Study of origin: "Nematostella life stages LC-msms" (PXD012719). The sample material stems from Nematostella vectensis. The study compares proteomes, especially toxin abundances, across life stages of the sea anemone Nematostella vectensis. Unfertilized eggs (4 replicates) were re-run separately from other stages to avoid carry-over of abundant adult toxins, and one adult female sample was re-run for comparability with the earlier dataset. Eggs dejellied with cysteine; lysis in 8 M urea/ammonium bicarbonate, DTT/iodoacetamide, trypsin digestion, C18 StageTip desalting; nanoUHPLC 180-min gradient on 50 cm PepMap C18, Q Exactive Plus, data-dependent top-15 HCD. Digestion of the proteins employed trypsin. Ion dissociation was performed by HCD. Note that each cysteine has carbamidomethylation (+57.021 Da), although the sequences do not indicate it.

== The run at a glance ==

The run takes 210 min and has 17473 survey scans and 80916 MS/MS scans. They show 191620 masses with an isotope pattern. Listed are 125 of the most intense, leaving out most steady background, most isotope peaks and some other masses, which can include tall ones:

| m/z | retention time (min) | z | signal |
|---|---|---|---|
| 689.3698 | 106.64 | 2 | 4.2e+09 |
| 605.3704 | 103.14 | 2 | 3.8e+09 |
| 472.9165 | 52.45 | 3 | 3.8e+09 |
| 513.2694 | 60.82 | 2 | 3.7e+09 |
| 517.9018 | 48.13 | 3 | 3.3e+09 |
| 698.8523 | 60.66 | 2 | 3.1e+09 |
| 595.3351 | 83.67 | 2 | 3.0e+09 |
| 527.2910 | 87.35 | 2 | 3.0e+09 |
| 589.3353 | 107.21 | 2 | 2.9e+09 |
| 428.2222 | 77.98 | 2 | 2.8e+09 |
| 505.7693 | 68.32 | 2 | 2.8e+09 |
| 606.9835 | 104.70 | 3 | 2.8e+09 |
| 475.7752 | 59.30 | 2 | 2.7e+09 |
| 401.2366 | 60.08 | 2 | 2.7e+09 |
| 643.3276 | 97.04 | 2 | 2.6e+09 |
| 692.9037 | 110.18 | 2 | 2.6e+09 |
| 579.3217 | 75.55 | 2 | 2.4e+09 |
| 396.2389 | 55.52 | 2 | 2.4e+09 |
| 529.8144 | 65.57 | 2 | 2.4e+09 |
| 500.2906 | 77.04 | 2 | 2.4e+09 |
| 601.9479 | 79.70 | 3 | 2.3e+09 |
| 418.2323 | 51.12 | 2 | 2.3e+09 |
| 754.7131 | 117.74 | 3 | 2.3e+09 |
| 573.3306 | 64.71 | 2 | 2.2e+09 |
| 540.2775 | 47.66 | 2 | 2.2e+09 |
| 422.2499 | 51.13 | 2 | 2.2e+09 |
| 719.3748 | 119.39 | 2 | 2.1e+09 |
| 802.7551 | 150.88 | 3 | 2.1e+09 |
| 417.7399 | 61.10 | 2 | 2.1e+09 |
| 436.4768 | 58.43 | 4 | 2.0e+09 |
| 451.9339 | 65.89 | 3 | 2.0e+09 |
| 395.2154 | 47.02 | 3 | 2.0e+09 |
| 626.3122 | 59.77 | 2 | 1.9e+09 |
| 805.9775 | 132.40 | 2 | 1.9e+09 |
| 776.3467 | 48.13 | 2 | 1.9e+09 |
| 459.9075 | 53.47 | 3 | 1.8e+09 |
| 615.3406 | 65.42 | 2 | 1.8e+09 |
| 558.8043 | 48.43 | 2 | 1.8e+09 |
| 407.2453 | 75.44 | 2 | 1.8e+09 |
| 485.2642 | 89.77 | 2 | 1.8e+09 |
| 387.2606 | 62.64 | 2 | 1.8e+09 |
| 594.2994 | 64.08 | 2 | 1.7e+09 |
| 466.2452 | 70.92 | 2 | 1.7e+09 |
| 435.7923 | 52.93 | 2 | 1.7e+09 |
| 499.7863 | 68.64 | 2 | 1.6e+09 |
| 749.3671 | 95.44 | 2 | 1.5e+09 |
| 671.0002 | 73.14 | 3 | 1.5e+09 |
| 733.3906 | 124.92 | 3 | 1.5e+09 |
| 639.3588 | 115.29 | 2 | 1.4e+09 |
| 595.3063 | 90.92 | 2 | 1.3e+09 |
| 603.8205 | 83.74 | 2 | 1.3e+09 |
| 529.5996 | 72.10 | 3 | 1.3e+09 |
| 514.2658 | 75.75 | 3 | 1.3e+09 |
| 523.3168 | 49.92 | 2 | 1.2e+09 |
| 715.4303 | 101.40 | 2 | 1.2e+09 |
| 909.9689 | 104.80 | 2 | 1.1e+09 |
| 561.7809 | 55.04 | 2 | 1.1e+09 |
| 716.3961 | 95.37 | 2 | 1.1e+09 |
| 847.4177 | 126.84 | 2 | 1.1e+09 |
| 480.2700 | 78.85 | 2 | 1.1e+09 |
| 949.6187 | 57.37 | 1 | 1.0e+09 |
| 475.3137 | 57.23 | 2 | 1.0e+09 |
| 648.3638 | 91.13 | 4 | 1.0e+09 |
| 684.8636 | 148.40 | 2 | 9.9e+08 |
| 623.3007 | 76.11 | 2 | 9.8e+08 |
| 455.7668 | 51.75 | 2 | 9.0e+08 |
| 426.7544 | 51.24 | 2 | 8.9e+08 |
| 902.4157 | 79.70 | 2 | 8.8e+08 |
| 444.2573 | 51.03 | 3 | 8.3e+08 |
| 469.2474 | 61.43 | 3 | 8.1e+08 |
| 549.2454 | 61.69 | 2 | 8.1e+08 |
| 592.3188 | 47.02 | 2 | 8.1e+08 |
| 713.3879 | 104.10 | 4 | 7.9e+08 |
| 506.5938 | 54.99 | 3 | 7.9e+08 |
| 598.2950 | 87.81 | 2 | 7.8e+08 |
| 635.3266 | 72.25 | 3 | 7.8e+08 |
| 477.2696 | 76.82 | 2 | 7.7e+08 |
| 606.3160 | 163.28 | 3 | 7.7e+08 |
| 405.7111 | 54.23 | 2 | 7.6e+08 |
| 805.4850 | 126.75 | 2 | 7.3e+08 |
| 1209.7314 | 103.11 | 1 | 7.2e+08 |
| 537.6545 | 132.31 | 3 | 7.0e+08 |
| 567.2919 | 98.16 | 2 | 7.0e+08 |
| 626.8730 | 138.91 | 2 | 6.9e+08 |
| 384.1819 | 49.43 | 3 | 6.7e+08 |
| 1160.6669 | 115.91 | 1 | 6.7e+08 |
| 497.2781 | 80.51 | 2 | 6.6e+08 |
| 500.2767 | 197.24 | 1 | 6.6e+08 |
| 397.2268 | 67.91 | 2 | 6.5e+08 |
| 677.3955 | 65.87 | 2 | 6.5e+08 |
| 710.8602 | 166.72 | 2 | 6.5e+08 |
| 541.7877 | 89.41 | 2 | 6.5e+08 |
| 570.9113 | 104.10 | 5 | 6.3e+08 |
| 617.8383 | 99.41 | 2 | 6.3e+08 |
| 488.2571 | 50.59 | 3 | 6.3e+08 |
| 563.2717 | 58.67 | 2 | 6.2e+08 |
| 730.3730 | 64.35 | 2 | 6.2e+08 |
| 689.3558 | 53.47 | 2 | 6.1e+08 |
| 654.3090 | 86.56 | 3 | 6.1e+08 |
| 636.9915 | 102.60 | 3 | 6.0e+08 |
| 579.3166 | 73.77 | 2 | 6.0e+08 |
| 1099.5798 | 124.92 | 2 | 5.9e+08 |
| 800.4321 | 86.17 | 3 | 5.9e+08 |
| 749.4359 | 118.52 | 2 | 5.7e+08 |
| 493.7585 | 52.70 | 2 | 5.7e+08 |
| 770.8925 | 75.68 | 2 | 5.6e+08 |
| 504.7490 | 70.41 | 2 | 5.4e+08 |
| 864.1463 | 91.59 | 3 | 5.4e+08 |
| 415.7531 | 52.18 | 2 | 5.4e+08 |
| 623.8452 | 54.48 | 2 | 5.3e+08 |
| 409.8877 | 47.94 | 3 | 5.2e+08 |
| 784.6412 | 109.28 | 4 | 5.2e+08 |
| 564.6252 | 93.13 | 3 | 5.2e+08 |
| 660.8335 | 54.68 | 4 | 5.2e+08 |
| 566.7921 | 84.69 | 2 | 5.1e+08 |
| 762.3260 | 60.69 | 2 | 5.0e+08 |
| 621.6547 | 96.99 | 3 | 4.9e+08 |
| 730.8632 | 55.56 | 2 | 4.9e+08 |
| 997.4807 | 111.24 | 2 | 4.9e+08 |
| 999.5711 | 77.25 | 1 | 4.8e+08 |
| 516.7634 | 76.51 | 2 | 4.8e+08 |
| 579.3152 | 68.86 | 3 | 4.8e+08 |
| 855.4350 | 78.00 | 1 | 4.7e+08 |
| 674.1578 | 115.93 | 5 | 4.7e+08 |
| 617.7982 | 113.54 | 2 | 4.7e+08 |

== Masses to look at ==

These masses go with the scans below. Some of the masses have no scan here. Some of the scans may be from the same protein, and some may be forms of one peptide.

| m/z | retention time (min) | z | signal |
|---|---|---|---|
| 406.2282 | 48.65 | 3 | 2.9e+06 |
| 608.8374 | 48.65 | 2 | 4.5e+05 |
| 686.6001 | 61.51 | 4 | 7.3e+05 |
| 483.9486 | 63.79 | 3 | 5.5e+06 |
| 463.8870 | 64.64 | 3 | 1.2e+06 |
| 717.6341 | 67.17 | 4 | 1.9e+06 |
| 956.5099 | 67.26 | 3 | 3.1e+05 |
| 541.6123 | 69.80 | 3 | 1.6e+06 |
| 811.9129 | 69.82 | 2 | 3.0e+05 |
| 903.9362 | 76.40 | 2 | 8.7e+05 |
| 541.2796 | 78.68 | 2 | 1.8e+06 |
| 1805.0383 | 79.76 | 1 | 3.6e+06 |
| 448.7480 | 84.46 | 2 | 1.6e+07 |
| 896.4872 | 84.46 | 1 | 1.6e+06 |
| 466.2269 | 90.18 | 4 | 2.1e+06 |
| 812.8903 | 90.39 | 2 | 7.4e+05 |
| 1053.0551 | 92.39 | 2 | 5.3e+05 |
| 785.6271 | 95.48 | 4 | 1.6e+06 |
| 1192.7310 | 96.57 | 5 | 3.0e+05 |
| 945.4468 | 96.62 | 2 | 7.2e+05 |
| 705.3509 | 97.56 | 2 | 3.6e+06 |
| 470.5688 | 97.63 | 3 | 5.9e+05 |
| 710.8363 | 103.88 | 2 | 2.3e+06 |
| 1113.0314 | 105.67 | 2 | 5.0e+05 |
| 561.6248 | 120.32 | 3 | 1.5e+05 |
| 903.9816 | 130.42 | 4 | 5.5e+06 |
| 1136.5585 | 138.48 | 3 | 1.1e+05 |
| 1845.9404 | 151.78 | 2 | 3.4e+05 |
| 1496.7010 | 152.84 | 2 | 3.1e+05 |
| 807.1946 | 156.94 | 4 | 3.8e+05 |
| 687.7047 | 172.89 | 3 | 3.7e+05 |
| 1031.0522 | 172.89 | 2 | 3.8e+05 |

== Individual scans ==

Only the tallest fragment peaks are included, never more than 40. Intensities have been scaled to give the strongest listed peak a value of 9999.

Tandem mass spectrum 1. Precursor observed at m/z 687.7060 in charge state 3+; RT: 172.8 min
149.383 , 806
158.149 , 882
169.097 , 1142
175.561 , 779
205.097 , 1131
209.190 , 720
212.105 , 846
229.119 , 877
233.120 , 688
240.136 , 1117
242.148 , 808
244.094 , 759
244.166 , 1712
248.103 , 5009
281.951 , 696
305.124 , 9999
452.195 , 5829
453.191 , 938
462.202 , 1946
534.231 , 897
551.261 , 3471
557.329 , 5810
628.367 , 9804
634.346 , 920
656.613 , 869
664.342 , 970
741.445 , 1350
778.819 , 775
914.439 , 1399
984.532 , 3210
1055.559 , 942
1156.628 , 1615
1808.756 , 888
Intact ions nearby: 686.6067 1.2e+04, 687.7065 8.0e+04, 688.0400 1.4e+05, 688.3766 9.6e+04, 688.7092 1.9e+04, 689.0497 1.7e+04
Assignment: (+43.01)-GFGFVLLQTADQIAPAIEK
Assignment confidence: 90%
Source protein: RRM domain-containing protein (NEMVEDRAFT_v1g133819, A7SV94)
Peak annotations: {"AP internal": 169.097, "FG internal": 205.097, "APA internal": 240.136, "LQ internal": 242.148, "DQ internal": 244.094, "b2": 248.103, "b3": 305.124, "b4": 452.195, "b5": 551.261, "y5": 557.329, "y6": 628.367, "b6": 664.342, "y7": 741.445, "y9": 984.532, "y10": 1055.559, "y11": 1156.628}

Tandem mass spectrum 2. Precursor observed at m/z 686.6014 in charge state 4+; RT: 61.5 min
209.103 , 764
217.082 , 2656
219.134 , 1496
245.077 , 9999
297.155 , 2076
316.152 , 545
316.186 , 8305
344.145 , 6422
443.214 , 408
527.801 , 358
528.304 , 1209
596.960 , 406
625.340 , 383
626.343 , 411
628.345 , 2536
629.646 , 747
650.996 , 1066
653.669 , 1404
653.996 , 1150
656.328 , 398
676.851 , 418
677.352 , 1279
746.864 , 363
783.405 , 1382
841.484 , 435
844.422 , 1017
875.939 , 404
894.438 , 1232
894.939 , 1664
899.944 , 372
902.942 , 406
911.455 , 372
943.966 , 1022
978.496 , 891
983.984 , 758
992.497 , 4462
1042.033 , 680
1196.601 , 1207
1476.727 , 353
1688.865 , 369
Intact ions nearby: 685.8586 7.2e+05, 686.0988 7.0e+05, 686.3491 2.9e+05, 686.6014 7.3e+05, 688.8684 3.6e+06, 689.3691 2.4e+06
Assignment: DEVVPAQPTSEHKGGKQEPSQPVPSL via the M+2 peak
Assignment confidence: 60%
Source protein: 40S ribosomal protein S3 (NEMVEDRAFT_v1g158071, A7RFX1), if the peptide is right
Peak annotations: {"a2": 217.082, "y2": 219.134, "b2": 245.077, "PAQ internal": 297.155, "a3": 316.152, "y3": 316.186, "b3": 344.145, "b4": 443.214, "b17++": 894.939}

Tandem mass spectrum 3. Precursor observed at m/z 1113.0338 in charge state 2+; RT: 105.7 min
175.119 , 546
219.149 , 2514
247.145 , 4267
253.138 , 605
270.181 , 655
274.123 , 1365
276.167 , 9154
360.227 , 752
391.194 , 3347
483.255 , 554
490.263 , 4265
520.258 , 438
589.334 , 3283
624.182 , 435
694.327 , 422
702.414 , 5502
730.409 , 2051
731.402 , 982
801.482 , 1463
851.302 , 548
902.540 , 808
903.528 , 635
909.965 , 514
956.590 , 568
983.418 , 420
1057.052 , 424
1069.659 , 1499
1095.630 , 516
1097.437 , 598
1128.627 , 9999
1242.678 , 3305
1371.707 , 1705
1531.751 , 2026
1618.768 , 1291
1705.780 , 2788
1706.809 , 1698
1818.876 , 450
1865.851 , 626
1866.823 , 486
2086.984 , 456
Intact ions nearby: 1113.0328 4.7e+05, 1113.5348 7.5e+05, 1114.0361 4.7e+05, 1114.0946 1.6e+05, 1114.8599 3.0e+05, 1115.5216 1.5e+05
Assignment: FVLCSSCENPETVLVVDTR
Assignment confidence: 99%
Source protein: Eukaryotic translation initiation factor 5 (NEMVEDRAFT_v1g99103, A7RZU8)
Peak annotations: {"y1": 175.119, "a2": 219.149, "b2": 247.145, "LC internal": 274.123, "y2": 276.167, "b3": 360.227, "y3": 391.194, "y4": 490.263, "b4": 520.258, "y5": 589.334, "b6": 694.327, "y6": 702.414, "y7": 801.482, "y8": 902.540, "b9": 1097.437, "y10": 1128.627, "y11": 1242.678, "y12": 1371.707, "y13": 1531.751, "y14": 1618.768, "y15": 1705.780, "y16": 1865.851}

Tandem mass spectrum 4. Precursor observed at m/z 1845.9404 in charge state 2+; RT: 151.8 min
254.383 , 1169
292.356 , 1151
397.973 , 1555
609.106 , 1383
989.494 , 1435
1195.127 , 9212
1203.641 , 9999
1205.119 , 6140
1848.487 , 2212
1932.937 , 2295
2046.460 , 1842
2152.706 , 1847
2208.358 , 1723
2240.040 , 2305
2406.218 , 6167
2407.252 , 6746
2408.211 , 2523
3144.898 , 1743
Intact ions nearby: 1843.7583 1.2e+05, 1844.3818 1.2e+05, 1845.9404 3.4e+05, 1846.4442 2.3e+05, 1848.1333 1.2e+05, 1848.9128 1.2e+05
Assignment: no confident match

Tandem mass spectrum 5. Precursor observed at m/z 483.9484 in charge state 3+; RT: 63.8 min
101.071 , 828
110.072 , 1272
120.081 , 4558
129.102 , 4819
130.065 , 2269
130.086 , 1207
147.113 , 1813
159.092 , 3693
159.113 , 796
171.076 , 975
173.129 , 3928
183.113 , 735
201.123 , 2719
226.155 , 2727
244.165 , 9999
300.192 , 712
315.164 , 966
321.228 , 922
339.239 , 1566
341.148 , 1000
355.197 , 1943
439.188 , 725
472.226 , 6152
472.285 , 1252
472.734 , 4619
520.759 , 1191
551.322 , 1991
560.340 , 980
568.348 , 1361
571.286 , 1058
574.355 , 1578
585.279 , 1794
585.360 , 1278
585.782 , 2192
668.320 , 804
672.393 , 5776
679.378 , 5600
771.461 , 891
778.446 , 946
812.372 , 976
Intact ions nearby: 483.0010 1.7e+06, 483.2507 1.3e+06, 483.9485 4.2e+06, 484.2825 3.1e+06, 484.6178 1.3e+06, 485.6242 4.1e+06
Assignment: KPLPDQVSIVEPK
Assignment confidence: 99%
Source protein: 40S ribosomal protein S3 (NEMVEDRAFT_v1g158071, A7RFX1)
Peak annotations: {"immonium Q": 101.071, "y1-H2O": 129.102, "y1-NH3": 130.086, "y1": 147.113, "SI-CO internal": 173.129, "SI-H2O internal": 183.113, "SI internal": 201.123, "b2": 226.155, "y2": 244.165, "VSI internal": 300.192, "QVS internal": 315.164, "b3-H2O": 321.228, "b3": 339.239, "PDQ internal": 341.148, "y3-H2O": 355.197, "b5": 551.322, "y5": 585.360, "y6": 672.393, "b6": 679.378, "y7": 771.461, "b7": 778.446}

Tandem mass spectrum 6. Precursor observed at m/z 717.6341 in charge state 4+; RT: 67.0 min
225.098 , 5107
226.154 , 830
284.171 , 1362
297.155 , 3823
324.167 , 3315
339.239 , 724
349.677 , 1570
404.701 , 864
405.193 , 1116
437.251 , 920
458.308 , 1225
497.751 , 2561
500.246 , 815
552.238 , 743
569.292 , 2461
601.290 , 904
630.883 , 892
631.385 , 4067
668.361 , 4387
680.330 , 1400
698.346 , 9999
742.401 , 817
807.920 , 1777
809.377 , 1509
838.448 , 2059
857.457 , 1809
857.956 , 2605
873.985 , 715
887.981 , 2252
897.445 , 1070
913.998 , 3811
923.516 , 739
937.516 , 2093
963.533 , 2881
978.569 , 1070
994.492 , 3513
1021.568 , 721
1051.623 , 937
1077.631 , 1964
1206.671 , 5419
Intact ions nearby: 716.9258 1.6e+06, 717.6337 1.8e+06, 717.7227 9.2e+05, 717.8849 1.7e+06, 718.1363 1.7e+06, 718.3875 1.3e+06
Assignment: KPLPDQVSIVEPKDEVVPAQPTSEHK
Assignment confidence: 99%
Source protein: 40S ribosomal protein S3 (NEMVEDRAFT_v1g158071, A7RFX1)
Peak annotations: {"b2": 226.154, "y2": 284.171, "PAQ internal": 297.155, "b3": 339.239, "y6++": 349.677, "y7-H2O++": 404.701, "y7-NH3++": 405.193, "y9++": 497.751, "y4": 500.246, "PTSEH internal": 552.238, "PKDEV internal": 569.292, "y5": 601.290, "PKDEVV internal": 668.361, "y6-H2O": 680.330, "y6": 698.346, "y7-NH3": 809.377, "b15++": 838.448, "b16++": 887.981, "y8": 897.445, "b17++": 937.516, "b9": 978.569, "y9": 994.492, "b19++": 1021.568, "b10": 1077.631, "b11": 1206.671}

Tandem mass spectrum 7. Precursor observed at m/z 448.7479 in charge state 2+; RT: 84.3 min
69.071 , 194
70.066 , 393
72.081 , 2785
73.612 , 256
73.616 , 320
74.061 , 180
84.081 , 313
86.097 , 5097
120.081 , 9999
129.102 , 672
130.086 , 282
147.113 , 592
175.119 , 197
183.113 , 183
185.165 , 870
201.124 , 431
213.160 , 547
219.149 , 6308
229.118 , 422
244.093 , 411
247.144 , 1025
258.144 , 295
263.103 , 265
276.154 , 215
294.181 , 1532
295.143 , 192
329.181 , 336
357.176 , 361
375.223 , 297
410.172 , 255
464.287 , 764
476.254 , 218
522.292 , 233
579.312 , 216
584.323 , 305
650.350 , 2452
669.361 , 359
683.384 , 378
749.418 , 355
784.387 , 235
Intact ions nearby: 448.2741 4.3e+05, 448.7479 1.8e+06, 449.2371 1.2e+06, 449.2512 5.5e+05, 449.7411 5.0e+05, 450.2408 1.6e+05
Assignment: FVADGLFK
Assignment confidence: 99%
Source protein: 40S ribosomal protein S3 (NEMVEDRAFT_v1g158071, A7RFX1)
Peak annotations: {"immonium V": 72.081, "immonium K-NH3": 84.081, "immonium L/I": 86.097, "immonium F": 120.081, "y1-H2O": 129.102, "y1-NH3": 130.086, "y1": 147.113, "a2": 219.149, "ADG internal": 244.093, "b2": 247.144, "y2": 294.181, "ADGL internal": 357.176, "y4": 464.287, "y5": 579.312, "y6": 650.350, "y7": 749.418}

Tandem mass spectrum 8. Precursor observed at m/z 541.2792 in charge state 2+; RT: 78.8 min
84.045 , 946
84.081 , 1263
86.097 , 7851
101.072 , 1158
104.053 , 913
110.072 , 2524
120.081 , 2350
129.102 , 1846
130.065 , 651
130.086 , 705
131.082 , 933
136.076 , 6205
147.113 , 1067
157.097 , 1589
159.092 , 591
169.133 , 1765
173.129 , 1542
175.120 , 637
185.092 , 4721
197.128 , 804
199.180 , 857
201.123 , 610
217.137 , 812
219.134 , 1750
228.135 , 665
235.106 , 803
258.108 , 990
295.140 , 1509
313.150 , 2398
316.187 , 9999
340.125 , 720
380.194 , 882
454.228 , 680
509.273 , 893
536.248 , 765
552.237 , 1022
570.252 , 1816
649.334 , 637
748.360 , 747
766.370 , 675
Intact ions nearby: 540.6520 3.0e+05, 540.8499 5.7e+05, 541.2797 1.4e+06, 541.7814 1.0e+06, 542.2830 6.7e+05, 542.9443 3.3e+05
Assignment: QEPSQPVPSL
Assignment confidence: 90%
Source protein: 40S ribosomal protein S3 (NEMVEDRAFT_v1g158071, A7RFX1)
Peak annotations: {"immonium E-H2O": 84.045, "immonium L/I": 86.097, "a1": 101.072, "y2-H2O": 201.123, "y2": 219.134, "b2": 258.108, "PSQ-H2O internal": 295.140, "PSQ internal": 313.150, "y3": 316.187, "PSQPV internal": 509.273, "b5-H2O": 552.237, "b5": 570.252, "b7-H2O": 748.360, "b7": 766.370}

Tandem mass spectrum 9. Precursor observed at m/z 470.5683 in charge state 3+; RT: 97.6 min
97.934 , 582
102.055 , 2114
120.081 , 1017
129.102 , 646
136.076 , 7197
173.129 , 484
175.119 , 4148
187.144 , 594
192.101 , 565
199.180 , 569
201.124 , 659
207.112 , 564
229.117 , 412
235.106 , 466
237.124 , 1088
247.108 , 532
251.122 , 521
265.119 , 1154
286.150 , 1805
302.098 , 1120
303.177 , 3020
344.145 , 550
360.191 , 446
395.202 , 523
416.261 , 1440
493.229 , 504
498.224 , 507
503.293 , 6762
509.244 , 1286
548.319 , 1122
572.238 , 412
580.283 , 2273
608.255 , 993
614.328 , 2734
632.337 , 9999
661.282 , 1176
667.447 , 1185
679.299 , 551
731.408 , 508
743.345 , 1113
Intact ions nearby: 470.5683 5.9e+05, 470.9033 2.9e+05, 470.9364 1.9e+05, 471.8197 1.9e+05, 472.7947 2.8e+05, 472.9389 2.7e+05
Assignment: YTLDDAVESLQR
Assignment confidence: 99%
Source protein: Isocitrate dehydrogenase [NAD] subunit, mitochondrial (NEMVEDRAFT_v1g173016, A7SPW9)
Peak annotations: {"immonium E": 102.055, "immonium Y": 136.076, "SL-CO internal": 173.129, "y1": 175.119, "SL internal": 201.124, "LD internal": 229.117, "a2": 237.124, "b2-H2O": 247.108, "b2": 265.119, "y2-NH3": 286.150, "DDA internal": 302.098, "y2": 303.177, "LDD internal": 344.145, "b3-H2O": 360.191, "y3": 416.261, "b4": 493.229, "y4": 503.293, "b5": 608.255, "y5-H2O": 614.328, "y5": 632.337, "b6-H2O": 661.282, "b6": 679.299, "y6": 731.408}

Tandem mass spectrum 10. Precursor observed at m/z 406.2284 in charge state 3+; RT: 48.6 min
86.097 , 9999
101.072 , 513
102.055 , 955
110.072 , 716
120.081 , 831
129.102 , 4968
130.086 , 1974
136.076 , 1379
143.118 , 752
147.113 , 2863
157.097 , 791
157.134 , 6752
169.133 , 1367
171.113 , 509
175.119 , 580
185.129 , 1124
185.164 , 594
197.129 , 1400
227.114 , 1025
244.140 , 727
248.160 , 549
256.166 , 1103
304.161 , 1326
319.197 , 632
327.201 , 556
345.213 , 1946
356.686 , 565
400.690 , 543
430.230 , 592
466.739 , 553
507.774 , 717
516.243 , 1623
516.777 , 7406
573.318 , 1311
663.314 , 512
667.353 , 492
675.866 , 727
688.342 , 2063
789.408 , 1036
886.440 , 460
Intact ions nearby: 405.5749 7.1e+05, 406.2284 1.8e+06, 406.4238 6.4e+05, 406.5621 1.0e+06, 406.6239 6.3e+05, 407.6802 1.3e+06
Assignment: ALSRPPSYPTK
Assignment confidence: 90%
Source protein: Eukaryotic translation initiation factor 5 (NEMVEDRAFT_v1g99103, A7RZU8)
Peak annotations: {"immonium L/I": 86.097, "y1-H2O": 129.102, "y1-NH3": 130.086, "immonium Y": 136.076, "y1": 147.113, "a2": 157.134, "b2": 185.129, "SR internal": 244.140, "y2": 248.160, "y3-H2O": 327.201, "y3": 345.213, "y9-H2O++": 507.774, "y9++": 516.777, "y10++": 573.318, "y7": 789.408}

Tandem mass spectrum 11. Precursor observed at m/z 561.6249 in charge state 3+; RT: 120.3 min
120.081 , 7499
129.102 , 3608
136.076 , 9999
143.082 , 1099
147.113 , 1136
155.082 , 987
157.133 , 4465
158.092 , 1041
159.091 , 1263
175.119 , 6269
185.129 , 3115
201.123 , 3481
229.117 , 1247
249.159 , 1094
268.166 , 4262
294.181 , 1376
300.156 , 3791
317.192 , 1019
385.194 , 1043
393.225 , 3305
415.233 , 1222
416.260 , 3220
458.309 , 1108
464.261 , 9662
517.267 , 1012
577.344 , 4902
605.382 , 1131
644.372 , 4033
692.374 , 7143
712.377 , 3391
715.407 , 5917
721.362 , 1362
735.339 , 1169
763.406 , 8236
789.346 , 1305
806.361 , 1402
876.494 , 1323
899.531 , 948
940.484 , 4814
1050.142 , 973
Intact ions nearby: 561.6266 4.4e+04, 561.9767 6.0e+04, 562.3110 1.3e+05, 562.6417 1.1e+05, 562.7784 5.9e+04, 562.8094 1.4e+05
Assignment: YLNSEQALADLAAFR via the M+1 peak
Assignment confidence: 99%
Source protein: Serine protease K12H4.7 (NEMVEDRAFT_v1g204006, A7RYG7)
Peak annotations: {"immonium F": 120.081, "immonium Y": 136.076, "AA internal": 143.082, "AL-CO internal": 157.133, "y1-NH3": 158.092, "y1": 175.119, "AL internal": 185.129, "DL-CO internal": 201.123, "DL internal": 229.117, "a2": 249.159, "LAD internal": 300.156, "y3": 393.225, "y4": 464.261, "y5": 577.344, "y6": 692.374, "b6": 735.339, "y7": 763.406, "b7-NH3": 789.346, "b7": 806.361, "y8": 876.494}

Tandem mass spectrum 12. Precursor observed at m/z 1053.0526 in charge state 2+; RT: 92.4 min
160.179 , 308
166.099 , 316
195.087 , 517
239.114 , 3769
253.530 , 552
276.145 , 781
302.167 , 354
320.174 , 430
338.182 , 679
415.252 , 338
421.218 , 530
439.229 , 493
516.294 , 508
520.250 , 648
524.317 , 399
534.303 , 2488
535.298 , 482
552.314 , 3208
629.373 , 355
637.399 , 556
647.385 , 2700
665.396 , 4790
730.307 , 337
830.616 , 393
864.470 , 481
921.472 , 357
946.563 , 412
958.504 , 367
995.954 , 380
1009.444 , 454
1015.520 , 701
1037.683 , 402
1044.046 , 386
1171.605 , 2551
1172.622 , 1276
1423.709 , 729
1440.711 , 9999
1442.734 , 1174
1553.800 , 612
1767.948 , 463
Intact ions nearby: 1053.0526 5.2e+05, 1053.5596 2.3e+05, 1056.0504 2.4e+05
Assignment: HTVTLIPGDGVGPELVNCVK
Assignment confidence: 90%
Source protein: Isocitrate dehydrogenase [NAD] subunit, mitochondrial (NEMVEDRAFT_v1g173016, A7SPW9)
Peak annotations: {"b2": 239.114, "b3-H2O": 320.174, "b3": 338.182, "TVTL internal": 415.252, "b4-H2O": 421.218, "b4": 439.229, "y4": 520.250, "a5": 524.317, "b5-H2O": 534.303, "b5": 552.314, "a6": 637.399, "b6-H2O": 647.385, "b6": 665.396, "b18-H2O++": 921.472, "y8": 958.504, "y9": 1015.520, "p-H2O++": 1044.046, "y11": 1171.605, "y14": 1440.711, "y15": 1553.800, "y17": 1767.948}

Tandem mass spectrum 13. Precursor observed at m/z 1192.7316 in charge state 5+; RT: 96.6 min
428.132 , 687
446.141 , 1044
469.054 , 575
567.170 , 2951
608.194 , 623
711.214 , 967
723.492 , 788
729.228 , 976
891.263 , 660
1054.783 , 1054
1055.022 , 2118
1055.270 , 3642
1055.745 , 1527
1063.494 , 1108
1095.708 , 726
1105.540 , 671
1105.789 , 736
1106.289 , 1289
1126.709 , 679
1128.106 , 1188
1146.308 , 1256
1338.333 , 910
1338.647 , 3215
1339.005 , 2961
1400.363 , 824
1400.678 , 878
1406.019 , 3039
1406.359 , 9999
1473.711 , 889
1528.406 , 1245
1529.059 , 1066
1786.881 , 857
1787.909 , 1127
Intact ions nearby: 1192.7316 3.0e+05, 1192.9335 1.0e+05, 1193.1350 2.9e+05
Assignment: none found

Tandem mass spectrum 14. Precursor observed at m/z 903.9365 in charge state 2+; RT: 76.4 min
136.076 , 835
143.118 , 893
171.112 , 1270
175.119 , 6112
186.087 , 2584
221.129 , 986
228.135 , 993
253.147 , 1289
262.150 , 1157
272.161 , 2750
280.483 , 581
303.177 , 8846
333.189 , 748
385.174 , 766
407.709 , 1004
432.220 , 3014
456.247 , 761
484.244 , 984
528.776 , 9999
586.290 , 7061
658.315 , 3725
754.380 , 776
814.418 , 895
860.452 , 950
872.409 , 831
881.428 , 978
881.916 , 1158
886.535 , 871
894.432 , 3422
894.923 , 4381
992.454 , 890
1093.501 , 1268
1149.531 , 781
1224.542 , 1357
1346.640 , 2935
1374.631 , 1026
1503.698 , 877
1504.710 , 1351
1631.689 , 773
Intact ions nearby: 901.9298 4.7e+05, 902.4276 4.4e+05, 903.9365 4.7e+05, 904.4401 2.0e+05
Assignment: GLTFTDDLERPEEQR via the M+1 peak
Assignment confidence: 99%
Source protein: Eukaryotic translation initiation factor 5 (NEMVEDRAFT_v1g99103, A7RZU8)
Peak annotations: {"a2": 143.118, "b2": 171.112, "y1": 175.119, "b3": 272.161, "y2": 303.177, "y3": 432.220, "y8++": 528.776, "y9++": 586.290, "y5": 658.315, "y6": 814.418, "p-H2O++": 894.432, "p-NH3++": 894.923, "b9": 992.454, "b13": 1503.698, "b13 iso1": 1504.710}

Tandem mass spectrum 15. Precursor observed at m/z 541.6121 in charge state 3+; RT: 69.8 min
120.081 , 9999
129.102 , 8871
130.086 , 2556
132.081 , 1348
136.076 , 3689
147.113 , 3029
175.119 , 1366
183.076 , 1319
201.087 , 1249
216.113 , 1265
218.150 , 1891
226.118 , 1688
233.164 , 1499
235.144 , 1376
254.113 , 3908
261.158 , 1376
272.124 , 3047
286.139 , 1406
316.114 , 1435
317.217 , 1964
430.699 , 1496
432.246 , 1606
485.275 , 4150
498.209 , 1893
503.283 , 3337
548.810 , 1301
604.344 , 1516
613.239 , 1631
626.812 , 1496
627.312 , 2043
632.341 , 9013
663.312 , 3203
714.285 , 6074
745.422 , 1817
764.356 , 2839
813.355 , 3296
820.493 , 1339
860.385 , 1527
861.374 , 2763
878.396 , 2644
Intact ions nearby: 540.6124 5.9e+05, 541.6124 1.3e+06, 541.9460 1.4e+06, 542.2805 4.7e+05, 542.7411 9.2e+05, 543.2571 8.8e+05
Assignment: KADGLFLNTCADVAK
Assignment confidence: 99%
Source protein: Isocitrate dehydrogenase [NAD] subunit, mitochondrial (NEMVEDRAFT_v1g173016, A7SPW9)
Peak annotations: {"immonium F": 120.081, "y1-H2O": 129.102, "y1-NH3": 130.086, "y1": 147.113, "y2": 218.150, "LF-CO internal": 233.164, "LF internal": 261.158, "DGL internal": 286.139, "y3": 317.217, "y8-H2O++": 430.699, "y4": 432.246, "b5": 485.275, "y5": 503.283, "a6": 604.344, "b6": 632.341, "y6": 663.312, "b7": 745.422, "y7": 764.356, "y8-H2O": 860.385, "y8-NH3": 861.374, "y8": 878.396}

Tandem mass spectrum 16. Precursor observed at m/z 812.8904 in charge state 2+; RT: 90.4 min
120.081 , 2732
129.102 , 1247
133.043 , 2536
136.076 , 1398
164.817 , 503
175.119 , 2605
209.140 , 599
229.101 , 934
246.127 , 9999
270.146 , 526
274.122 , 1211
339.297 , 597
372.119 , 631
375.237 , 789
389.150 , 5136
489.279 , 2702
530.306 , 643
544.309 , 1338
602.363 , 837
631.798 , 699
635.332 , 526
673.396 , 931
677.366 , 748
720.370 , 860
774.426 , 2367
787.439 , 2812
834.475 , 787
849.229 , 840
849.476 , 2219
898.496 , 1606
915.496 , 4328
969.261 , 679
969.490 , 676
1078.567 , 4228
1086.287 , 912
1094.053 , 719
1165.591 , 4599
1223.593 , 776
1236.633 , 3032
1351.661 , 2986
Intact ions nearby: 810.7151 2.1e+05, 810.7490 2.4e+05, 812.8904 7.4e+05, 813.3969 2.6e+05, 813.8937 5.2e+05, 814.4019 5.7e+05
Assignment: CLDASYQNAINSLR
Assignment confidence: 99%
Source protein: Serine protease K12H4.7 (NEMVEDRAFT_v1g204006, A7RYG7)
Peak annotations: {"a1": 133.043, "immonium Y": 136.076, "y1": 175.119, "a2": 246.127, "b2": 274.122, "y3": 375.237, "b3": 389.150, "y4": 489.279, "y5": 602.363, "y6": 673.396, "y7": 787.439, "y8": 915.496, "y9": 1078.567, "y10": 1165.591, "y11": 1236.633, "y12": 1351.661}

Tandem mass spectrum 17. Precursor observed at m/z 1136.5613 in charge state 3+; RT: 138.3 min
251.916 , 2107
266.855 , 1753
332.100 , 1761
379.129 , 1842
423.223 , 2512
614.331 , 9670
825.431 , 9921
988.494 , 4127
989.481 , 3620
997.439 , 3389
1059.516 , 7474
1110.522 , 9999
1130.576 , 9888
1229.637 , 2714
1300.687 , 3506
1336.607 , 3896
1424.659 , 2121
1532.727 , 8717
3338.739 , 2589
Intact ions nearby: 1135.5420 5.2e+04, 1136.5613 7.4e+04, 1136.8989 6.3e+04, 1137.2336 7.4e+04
Assignment: ASEDRGYAFLPEPVPMSFLAVAAYPNPPCIK
Assignment confidence: 90%
Source protein: Microbial-type PARG catalytic domain-containing protein (NEMVEDRAFT_v1g209524, A7SB20)
Peak annotations: {"PEPV internal": 423.223, "y5": 614.331, "y7": 825.431, "y8": 988.494, "b9": 997.439, "y9": 1059.516, "b10": 1110.522, "y10": 1130.576, "y11": 1229.637, "y12": 1300.687, "b12": 1336.607, "b14": 1532.727}

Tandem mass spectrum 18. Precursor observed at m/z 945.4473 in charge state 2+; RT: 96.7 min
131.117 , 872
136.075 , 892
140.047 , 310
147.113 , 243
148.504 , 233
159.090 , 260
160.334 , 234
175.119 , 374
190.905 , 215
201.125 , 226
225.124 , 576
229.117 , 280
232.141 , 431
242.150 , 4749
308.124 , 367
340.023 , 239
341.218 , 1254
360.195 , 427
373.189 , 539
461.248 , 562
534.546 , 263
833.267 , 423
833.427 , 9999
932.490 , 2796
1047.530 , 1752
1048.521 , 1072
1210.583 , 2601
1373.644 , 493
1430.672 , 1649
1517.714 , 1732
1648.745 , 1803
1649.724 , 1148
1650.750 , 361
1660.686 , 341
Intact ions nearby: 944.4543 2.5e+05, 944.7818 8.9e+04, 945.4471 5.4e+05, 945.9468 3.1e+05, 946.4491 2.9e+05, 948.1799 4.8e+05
Assignment: LQMSGYYDVPFQTQGR
Assignment confidence: 99%
Source protein: Uncharacterized protein (NEMVEDRAFT_v1g219610, A7SYP7)
Peak annotations: {"immonium Y": 136.075, "y1": 175.119, "b2-NH3": 225.124, "y2": 232.141, "b2": 242.150, "SGY internal": 308.124, "y3": 360.195, "b3": 373.189, "y4": 461.248, "y7": 833.427, "y8": 932.490, "y9": 1047.530, "y10": 1210.583, "y11": 1373.644, "y12": 1430.672, "y13": 1517.714, "y14": 1648.745}

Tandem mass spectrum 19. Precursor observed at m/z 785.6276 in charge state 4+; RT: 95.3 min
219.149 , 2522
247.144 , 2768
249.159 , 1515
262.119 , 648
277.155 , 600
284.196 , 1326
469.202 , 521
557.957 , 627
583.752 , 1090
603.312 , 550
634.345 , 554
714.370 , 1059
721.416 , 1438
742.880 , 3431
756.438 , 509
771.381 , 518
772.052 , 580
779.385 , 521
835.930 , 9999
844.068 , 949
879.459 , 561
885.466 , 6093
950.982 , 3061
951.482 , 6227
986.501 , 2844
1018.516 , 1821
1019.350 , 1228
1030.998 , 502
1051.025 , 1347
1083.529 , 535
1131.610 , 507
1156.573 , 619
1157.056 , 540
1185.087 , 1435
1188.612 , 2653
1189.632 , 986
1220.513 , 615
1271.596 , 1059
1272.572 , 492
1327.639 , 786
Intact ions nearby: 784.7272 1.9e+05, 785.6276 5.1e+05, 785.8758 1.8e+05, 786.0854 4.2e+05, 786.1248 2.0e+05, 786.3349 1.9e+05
Assignment: VFFNTCGPNEAMVVSGCFHARPALVSGGR via the M+2 peak
Assignment confidence: 85%
Source protein: Band 7 domain-containing protein (NEMVEDRAFT_v1g160746, A7RMZ4)
Peak annotations: {"a2": 219.149, "b2": 247.144, "FN internal": 262.119, "ALV internal": 284.196, "y13++": 714.370, "y14++": 742.880, "y8": 756.438, "y22+++": 771.381, "y16++": 835.930, "y17++": 885.466, "y18++": 950.982, "y18++ iso1": 951.482, "y19++": 986.501, "y20++": 1051.025, "y22++": 1156.573, "y23++": 1185.087, "b11-NH3": 1220.513}

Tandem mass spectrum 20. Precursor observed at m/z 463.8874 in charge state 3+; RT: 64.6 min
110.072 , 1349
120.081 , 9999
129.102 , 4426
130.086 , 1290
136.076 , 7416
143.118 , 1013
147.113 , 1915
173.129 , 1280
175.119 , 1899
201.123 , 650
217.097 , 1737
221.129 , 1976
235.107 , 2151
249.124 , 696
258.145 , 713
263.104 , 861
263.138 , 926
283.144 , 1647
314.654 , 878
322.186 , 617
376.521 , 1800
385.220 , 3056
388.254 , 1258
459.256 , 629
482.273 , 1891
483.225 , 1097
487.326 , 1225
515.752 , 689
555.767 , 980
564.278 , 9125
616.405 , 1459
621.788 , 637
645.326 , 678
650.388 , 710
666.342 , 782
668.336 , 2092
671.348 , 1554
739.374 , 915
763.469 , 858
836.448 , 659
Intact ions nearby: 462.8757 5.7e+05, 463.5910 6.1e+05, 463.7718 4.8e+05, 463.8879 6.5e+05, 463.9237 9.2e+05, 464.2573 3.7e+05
Assignment: FDPNRDWHFR
Assignment confidence: 99%
Source protein: Microbial-type PARG catalytic domain-containing protein (NEMVEDRAFT_v1g209524, A7SB20)
Peak annotations: {"immonium H": 110.072, "immonium F": 120.081, "y1": 175.119, "a2": 235.107, "b2": 263.104, "y4-NH3++": 314.654, "y2": 322.186, "y8+++": 376.521, "y7++": 515.752, "y8-NH3++": 555.767, "y8++": 564.278, "y9++": 621.788, "y4": 645.326}

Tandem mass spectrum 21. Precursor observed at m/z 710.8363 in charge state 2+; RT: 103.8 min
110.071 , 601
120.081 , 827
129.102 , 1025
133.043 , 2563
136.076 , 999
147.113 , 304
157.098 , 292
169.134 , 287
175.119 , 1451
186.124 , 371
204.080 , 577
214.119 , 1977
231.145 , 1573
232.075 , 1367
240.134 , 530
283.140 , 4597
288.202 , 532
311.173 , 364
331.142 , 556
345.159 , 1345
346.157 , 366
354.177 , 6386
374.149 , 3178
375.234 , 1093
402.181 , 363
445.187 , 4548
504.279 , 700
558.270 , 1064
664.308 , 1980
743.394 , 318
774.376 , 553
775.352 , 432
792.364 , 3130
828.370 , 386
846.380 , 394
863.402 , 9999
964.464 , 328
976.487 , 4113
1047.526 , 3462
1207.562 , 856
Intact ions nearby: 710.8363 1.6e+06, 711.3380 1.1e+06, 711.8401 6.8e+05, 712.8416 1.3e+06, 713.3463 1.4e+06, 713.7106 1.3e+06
Assignment: (+43.01)-GLCAIAQCESLR
Assignment confidence: 85%
Source protein: 40S ribosomal protein S3 (NEMVEDRAFT_v1g158071, A7RFX1)
Peak annotations: {"immonium C(cam)": 133.043, "y1": 175.119, "a2": 186.124, "CA-CO internal": 204.080, "b2": 214.119, "CA internal": 232.075, "y2": 288.202, "LCA internal": 345.159, "a3": 346.157, "b3": 374.149, "y3": 375.234, "b4": 445.187, "y4": 504.279, "b5": 558.270, "y5": 664.308, "y6": 792.364, "y7-NH3": 846.380, "y7": 863.402, "y8": 976.487, "y9": 1047.526, "y10": 1207.562}

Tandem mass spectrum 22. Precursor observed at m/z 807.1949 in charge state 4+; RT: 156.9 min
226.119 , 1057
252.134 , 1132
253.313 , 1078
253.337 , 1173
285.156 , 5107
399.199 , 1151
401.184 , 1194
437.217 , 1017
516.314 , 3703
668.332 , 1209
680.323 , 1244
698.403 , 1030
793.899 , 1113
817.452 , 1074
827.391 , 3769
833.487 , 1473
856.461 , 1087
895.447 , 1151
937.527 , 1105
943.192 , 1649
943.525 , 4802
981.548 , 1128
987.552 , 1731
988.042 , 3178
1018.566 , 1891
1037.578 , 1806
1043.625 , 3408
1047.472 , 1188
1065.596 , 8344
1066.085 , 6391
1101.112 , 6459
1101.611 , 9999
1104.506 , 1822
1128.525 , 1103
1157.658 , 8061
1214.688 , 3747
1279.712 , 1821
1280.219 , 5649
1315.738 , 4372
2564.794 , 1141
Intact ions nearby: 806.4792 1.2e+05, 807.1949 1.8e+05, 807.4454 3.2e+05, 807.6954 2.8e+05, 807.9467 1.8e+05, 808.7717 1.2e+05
Assignment: NVANPTAMLLAGVDLLHHLNLGQFAVQIQK
Assignment confidence: 90%
Source protein: Isocitrate dehydrogenase [NAD] subunit, mitochondrial (NEMVEDRAFT_v1g173016, A7SPW9)
Peak annotations: {"b3": 285.156, "b4": 399.199, "PTAM internal": 401.184, "y4": 516.314, "b7": 668.332, "y7": 833.487, "y26+++": 943.192, "y26+++ iso1": 943.525, "y17++": 987.552, "y9": 1018.566, "y19++": 1065.596, "y20++": 1101.112, "y20++ iso1": 1101.611, "y21++": 1157.658, "y23++": 1279.712}

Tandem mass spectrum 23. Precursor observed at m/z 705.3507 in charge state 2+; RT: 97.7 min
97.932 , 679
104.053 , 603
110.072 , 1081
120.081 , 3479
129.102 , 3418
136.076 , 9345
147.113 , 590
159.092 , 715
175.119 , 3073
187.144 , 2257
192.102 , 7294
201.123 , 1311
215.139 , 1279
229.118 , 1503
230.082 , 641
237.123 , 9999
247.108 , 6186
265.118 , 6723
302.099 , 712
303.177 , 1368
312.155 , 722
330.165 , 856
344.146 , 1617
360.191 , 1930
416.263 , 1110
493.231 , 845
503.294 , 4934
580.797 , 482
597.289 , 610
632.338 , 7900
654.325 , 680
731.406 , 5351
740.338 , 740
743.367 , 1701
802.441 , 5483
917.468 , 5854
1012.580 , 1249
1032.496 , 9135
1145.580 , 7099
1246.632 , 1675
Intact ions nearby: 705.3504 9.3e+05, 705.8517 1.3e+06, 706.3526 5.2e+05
Same neutral mass as scan 9, at another charge and at about the same time. Shared peaks include that scan's b2, b4, y1, y2, y3, y4, y5 and y6.
Assignment: YTLDDAVESLQR
Assignment confidence: 99%
Source protein: Isocitrate dehydrogenase [NAD] subunit, mitochondrial (NEMVEDRAFT_v1g173016, A7SPW9)
Peak annotations: {"immonium Y": 136.076, "y1": 175.119, "TL-CO internal": 187.144, "SL internal": 201.123, "TL internal": 215.139, "LD internal": 229.118, "a2": 237.123, "b2-H2O": 247.108, "b2": 265.118, "DDA internal": 302.099, "y2": 303.177, "TLD-H2O internal": 312.155, "TLD internal": 330.165, "LDD internal": 344.146, "b3-H2O": 360.191, "y3": 416.263, "b4": 493.231, "y4": 503.294, "y5": 632.338, "y6": 731.406, "y7": 802.441, "y8": 917.468, "y9": 1032.496, "y10": 1145.580, "y11": 1246.632}

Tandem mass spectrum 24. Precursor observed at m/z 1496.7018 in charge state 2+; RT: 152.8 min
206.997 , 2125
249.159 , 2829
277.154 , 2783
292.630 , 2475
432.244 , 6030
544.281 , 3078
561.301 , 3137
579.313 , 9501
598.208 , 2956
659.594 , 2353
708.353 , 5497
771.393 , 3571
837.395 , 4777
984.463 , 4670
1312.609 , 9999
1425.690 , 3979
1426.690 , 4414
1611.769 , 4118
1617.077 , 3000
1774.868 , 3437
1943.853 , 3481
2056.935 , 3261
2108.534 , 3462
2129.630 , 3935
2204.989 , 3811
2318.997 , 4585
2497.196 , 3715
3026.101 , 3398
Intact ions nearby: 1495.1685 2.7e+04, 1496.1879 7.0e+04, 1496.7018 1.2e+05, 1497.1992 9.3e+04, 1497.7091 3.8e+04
Assignment: LYIGNLNFNSDEGEIEQAFEEFGVEK via the M+1 peak
Assignment confidence: 60%
Lower-ranked matches: LYIGNLNFN(+0.98)SDEGEIEQAFEEFGVEK (confidence 20%); LYIGNLN(+0.98)FNSDEGEIEQAFEEFGVEK (confidence 10%)
Source protein: RRM domain-containing protein (NEMVEDRAFT_v1g133819, A7SV94)
Peak annotations, taking the likeliest candidate: {"a2": 249.159, "b2": 277.154, "y4": 432.244, "b5-NH3": 544.281, "b5": 561.301, "y5": 579.313, "y6": 708.353, "b7-NH3": 771.393, "y7": 837.395, "y8": 984.463, "y11": 1312.609, "y12": 1425.690, "y12 iso1": 1426.690, "y14": 1611.769, "y18": 2056.935}

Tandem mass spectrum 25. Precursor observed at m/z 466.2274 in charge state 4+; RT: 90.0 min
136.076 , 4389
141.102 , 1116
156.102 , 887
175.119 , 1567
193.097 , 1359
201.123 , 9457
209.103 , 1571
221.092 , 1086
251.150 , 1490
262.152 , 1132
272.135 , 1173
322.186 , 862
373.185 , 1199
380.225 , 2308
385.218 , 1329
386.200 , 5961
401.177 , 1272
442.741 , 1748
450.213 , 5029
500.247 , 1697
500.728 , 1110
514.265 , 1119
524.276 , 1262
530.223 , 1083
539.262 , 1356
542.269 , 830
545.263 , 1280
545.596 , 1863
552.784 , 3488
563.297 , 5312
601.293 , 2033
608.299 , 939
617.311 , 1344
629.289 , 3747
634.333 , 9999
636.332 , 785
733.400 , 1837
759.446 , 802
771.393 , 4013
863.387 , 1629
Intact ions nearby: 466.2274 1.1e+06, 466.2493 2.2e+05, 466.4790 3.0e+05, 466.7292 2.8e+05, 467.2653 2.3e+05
Assignment: DIRDEEGYLHALGMSR
Assignment confidence: 99%
Source protein: Band 7 domain-containing protein (NEMVEDRAFT_v1g160746, A7RMZ4)
Peak annotations: {"immonium Y": 136.076, "y1": 175.119, "GY-CO internal": 193.097, "a2": 201.123, "HA internal": 209.103, "GY internal": 221.092, "LH internal": 251.150, "y2": 262.152, "RD internal": 272.135, "LHA internal": 322.186, "b3": 385.218, "y7++": 386.200, "RDE internal": 401.177, "y8++": 442.741, "y4": 450.213, "b4": 500.247, "IRDE internal": 514.265, "y9++": 524.276, "RDEE internal": 530.223, "y14+++": 545.263, "y14+++ iso1": 545.596, "y10++": 552.784, "y5": 563.297, "a5": 601.293, "y11-H2O++": 608.299, "y11++": 617.311, "b5": 629.289, "y6": 634.333, "y7": 771.393}

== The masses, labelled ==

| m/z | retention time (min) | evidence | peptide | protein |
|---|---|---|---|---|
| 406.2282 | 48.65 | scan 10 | ALSRPPSYPTK | Eukaryotic translation initiation factor 5 (A7RZU8) |
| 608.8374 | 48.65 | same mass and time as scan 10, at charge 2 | ALSRPPSYPTK | Eukaryotic translation initiation factor 5 (A7RZU8) |
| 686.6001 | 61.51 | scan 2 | DEVVPAQPTSEHKGGKQEPSQPVPSL via the M+2 peak (uncertain) | 40S ribosomal protein S3 (A7RFX1), if the peptide is right |
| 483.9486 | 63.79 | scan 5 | KPLPDQVSIVEPK | 40S ribosomal protein S3 (A7RFX1) |
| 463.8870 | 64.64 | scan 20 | FDPNRDWHFR | Microbial-type PARG catalytic domain-containing protein (A7SB20) |
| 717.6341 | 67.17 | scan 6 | KPLPDQVSIVEPKDEVVPAQPTSEHK | 40S ribosomal protein S3 (A7RFX1) |
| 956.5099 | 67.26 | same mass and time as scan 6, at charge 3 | KPLPDQVSIVEPKDEVVPAQPTSEHK | 40S ribosomal protein S3 (A7RFX1) |
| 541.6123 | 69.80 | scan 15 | KADGLFLNTCADVAK | Isocitrate dehydrogenase [NAD] subunit, mitochondrial (A7SPW9) |
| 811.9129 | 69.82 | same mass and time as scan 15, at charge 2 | KADGLFLNTCADVAK | Isocitrate dehydrogenase [NAD] subunit, mitochondrial (A7SPW9) |
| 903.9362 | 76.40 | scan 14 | GLTFTDDLERPEEQR via the M+1 peak | Eukaryotic translation initiation factor 5 (A7RZU8) |
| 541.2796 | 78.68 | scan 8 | QEPSQPVPSL | 40S ribosomal protein S3 (A7RFX1) |
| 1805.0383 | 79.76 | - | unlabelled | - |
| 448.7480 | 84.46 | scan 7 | FVADGLFK | 40S ribosomal protein S3 (A7RFX1) |
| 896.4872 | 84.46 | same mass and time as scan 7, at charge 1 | FVADGLFK | 40S ribosomal protein S3 (A7RFX1) |
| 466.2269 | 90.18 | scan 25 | DIRDEEGYLHALGMSR | Band 7 domain-containing protein (A7RMZ4) |
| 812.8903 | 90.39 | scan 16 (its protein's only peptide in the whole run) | CLDASYQNAINSLR | Serine protease K12H4.7 (A7RYG7) (rests on one peptide) |
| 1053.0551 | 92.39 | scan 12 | HTVTLIPGDGVGPELVNCVK | Isocitrate dehydrogenase [NAD] subunit, mitochondrial (A7SPW9) |
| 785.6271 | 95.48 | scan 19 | VFFNTCGPNEAMVVSGCFHARPALVSGGR via the M+2 peak | Band 7 domain-containing protein (A7RMZ4) |
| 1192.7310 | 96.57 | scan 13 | unlabelled | - |
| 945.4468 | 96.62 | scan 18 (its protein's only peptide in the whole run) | LQMSGYYDVPFQTQGR | Uncharacterized protein (A7SYP7) (rests on one peptide) |
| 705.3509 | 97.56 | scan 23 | YTLDDAVESLQR | Isocitrate dehydrogenase [NAD] subunit, mitochondrial (A7SPW9) |
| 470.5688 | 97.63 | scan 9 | YTLDDAVESLQR | Isocitrate dehydrogenase [NAD] subunit, mitochondrial (A7SPW9) |
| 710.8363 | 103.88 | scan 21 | (+43.01)-GLCAIAQCESLR | 40S ribosomal protein S3 (A7RFX1) |
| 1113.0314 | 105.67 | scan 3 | FVLCSSCENPETVLVVDTR | Eukaryotic translation initiation factor 5 (A7RZU8) |
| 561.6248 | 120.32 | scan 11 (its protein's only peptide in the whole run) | YLNSEQALADLAAFR via the M+1 peak | Serine protease K12H4.7 (A7RYG7) (rests on one peptide) |
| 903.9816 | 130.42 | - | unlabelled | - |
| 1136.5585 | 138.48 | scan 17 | ASEDRGYAFLPEPVPMSFLAVAAYPNPPCIK | Microbial-type PARG catalytic domain-containing protein (A7SB20) |
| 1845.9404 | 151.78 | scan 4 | unlabelled | - |
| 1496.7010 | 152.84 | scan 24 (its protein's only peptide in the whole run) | LYIGNLNFNSDEGEIEQAFEEFGVEK via the M+1 peak (uncertain) | RRM domain-containing protein (A7SV94) (rests on one peptide) |
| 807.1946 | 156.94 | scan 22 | NVANPTAMLLAGVDLLHHLNLGQFAVQIQK | Isocitrate dehydrogenase [NAD] subunit, mitochondrial (A7SPW9) |
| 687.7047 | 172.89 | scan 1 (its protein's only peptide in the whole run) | (+43.01)-GFGFVLLQTADQIAPAIEK | RRM domain-containing protein (A7SV94) (rests on one peptide) |
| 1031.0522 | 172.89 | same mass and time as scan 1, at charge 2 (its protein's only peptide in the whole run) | (+43.01)-GFGFVLLQTADQIAPAIEK | RRM domain-containing protein (A7SV94) (rests on one peptide) |

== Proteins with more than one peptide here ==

- Scans 1 and 24: 2 peptides of RRM domain-containing protein (NEMVEDRAFT_v1g133819, A7SV94). These scans cover residues 11-36 and 50-68 of its 81 residues.
- Scans 3, 10 and 14: 3 peptides of Eukaryotic translation initiation factor 5 (NEMVEDRAFT_v1g99103, A7RZU8). These scans cover residues 46-56, 97-115 and 229-243 of its 439 residues.
- Scans 5, 6, 7, 8 and 21: 5 peptides of 40S ribosomal protein S3 (NEMVEDRAFT_v1g158071, A7RFX1). These scans cover residues 11-18, 95-106, 202-227 and 231-240 of its 240 residues. Scan 2 may belong here too.
- Scans 9, 12, 15, 22 and 23: 4 peptides of Isocitrate dehydrogenase [NAD] subunit, mitochondrial (NEMVEDRAFT_v1g173016, A7SPW9). These scans cover residues 66-85, 111-122, 241-255 and 335-364 of its 402 residues.
- Scans 11 and 16: 2 peptides of Serine protease K12H4.7 (NEMVEDRAFT_v1g204006, A7RYG7). These scans cover residues 107-121 and 302-315 of its 444 residues.
- Scans 17 and 20: 2 peptides of Microbial-type PARG catalytic domain-containing protein (NEMVEDRAFT_v1g209524, A7SB20). These scans cover residues 166-175 and 192-222 of its 326 residues.
- Scans 19 and 25: 2 peptides of Band 7 domain-containing protein (NEMVEDRAFT_v1g160746, A7RMZ4). These scans cover residues 2-30 and 155-170 of its 428 residues.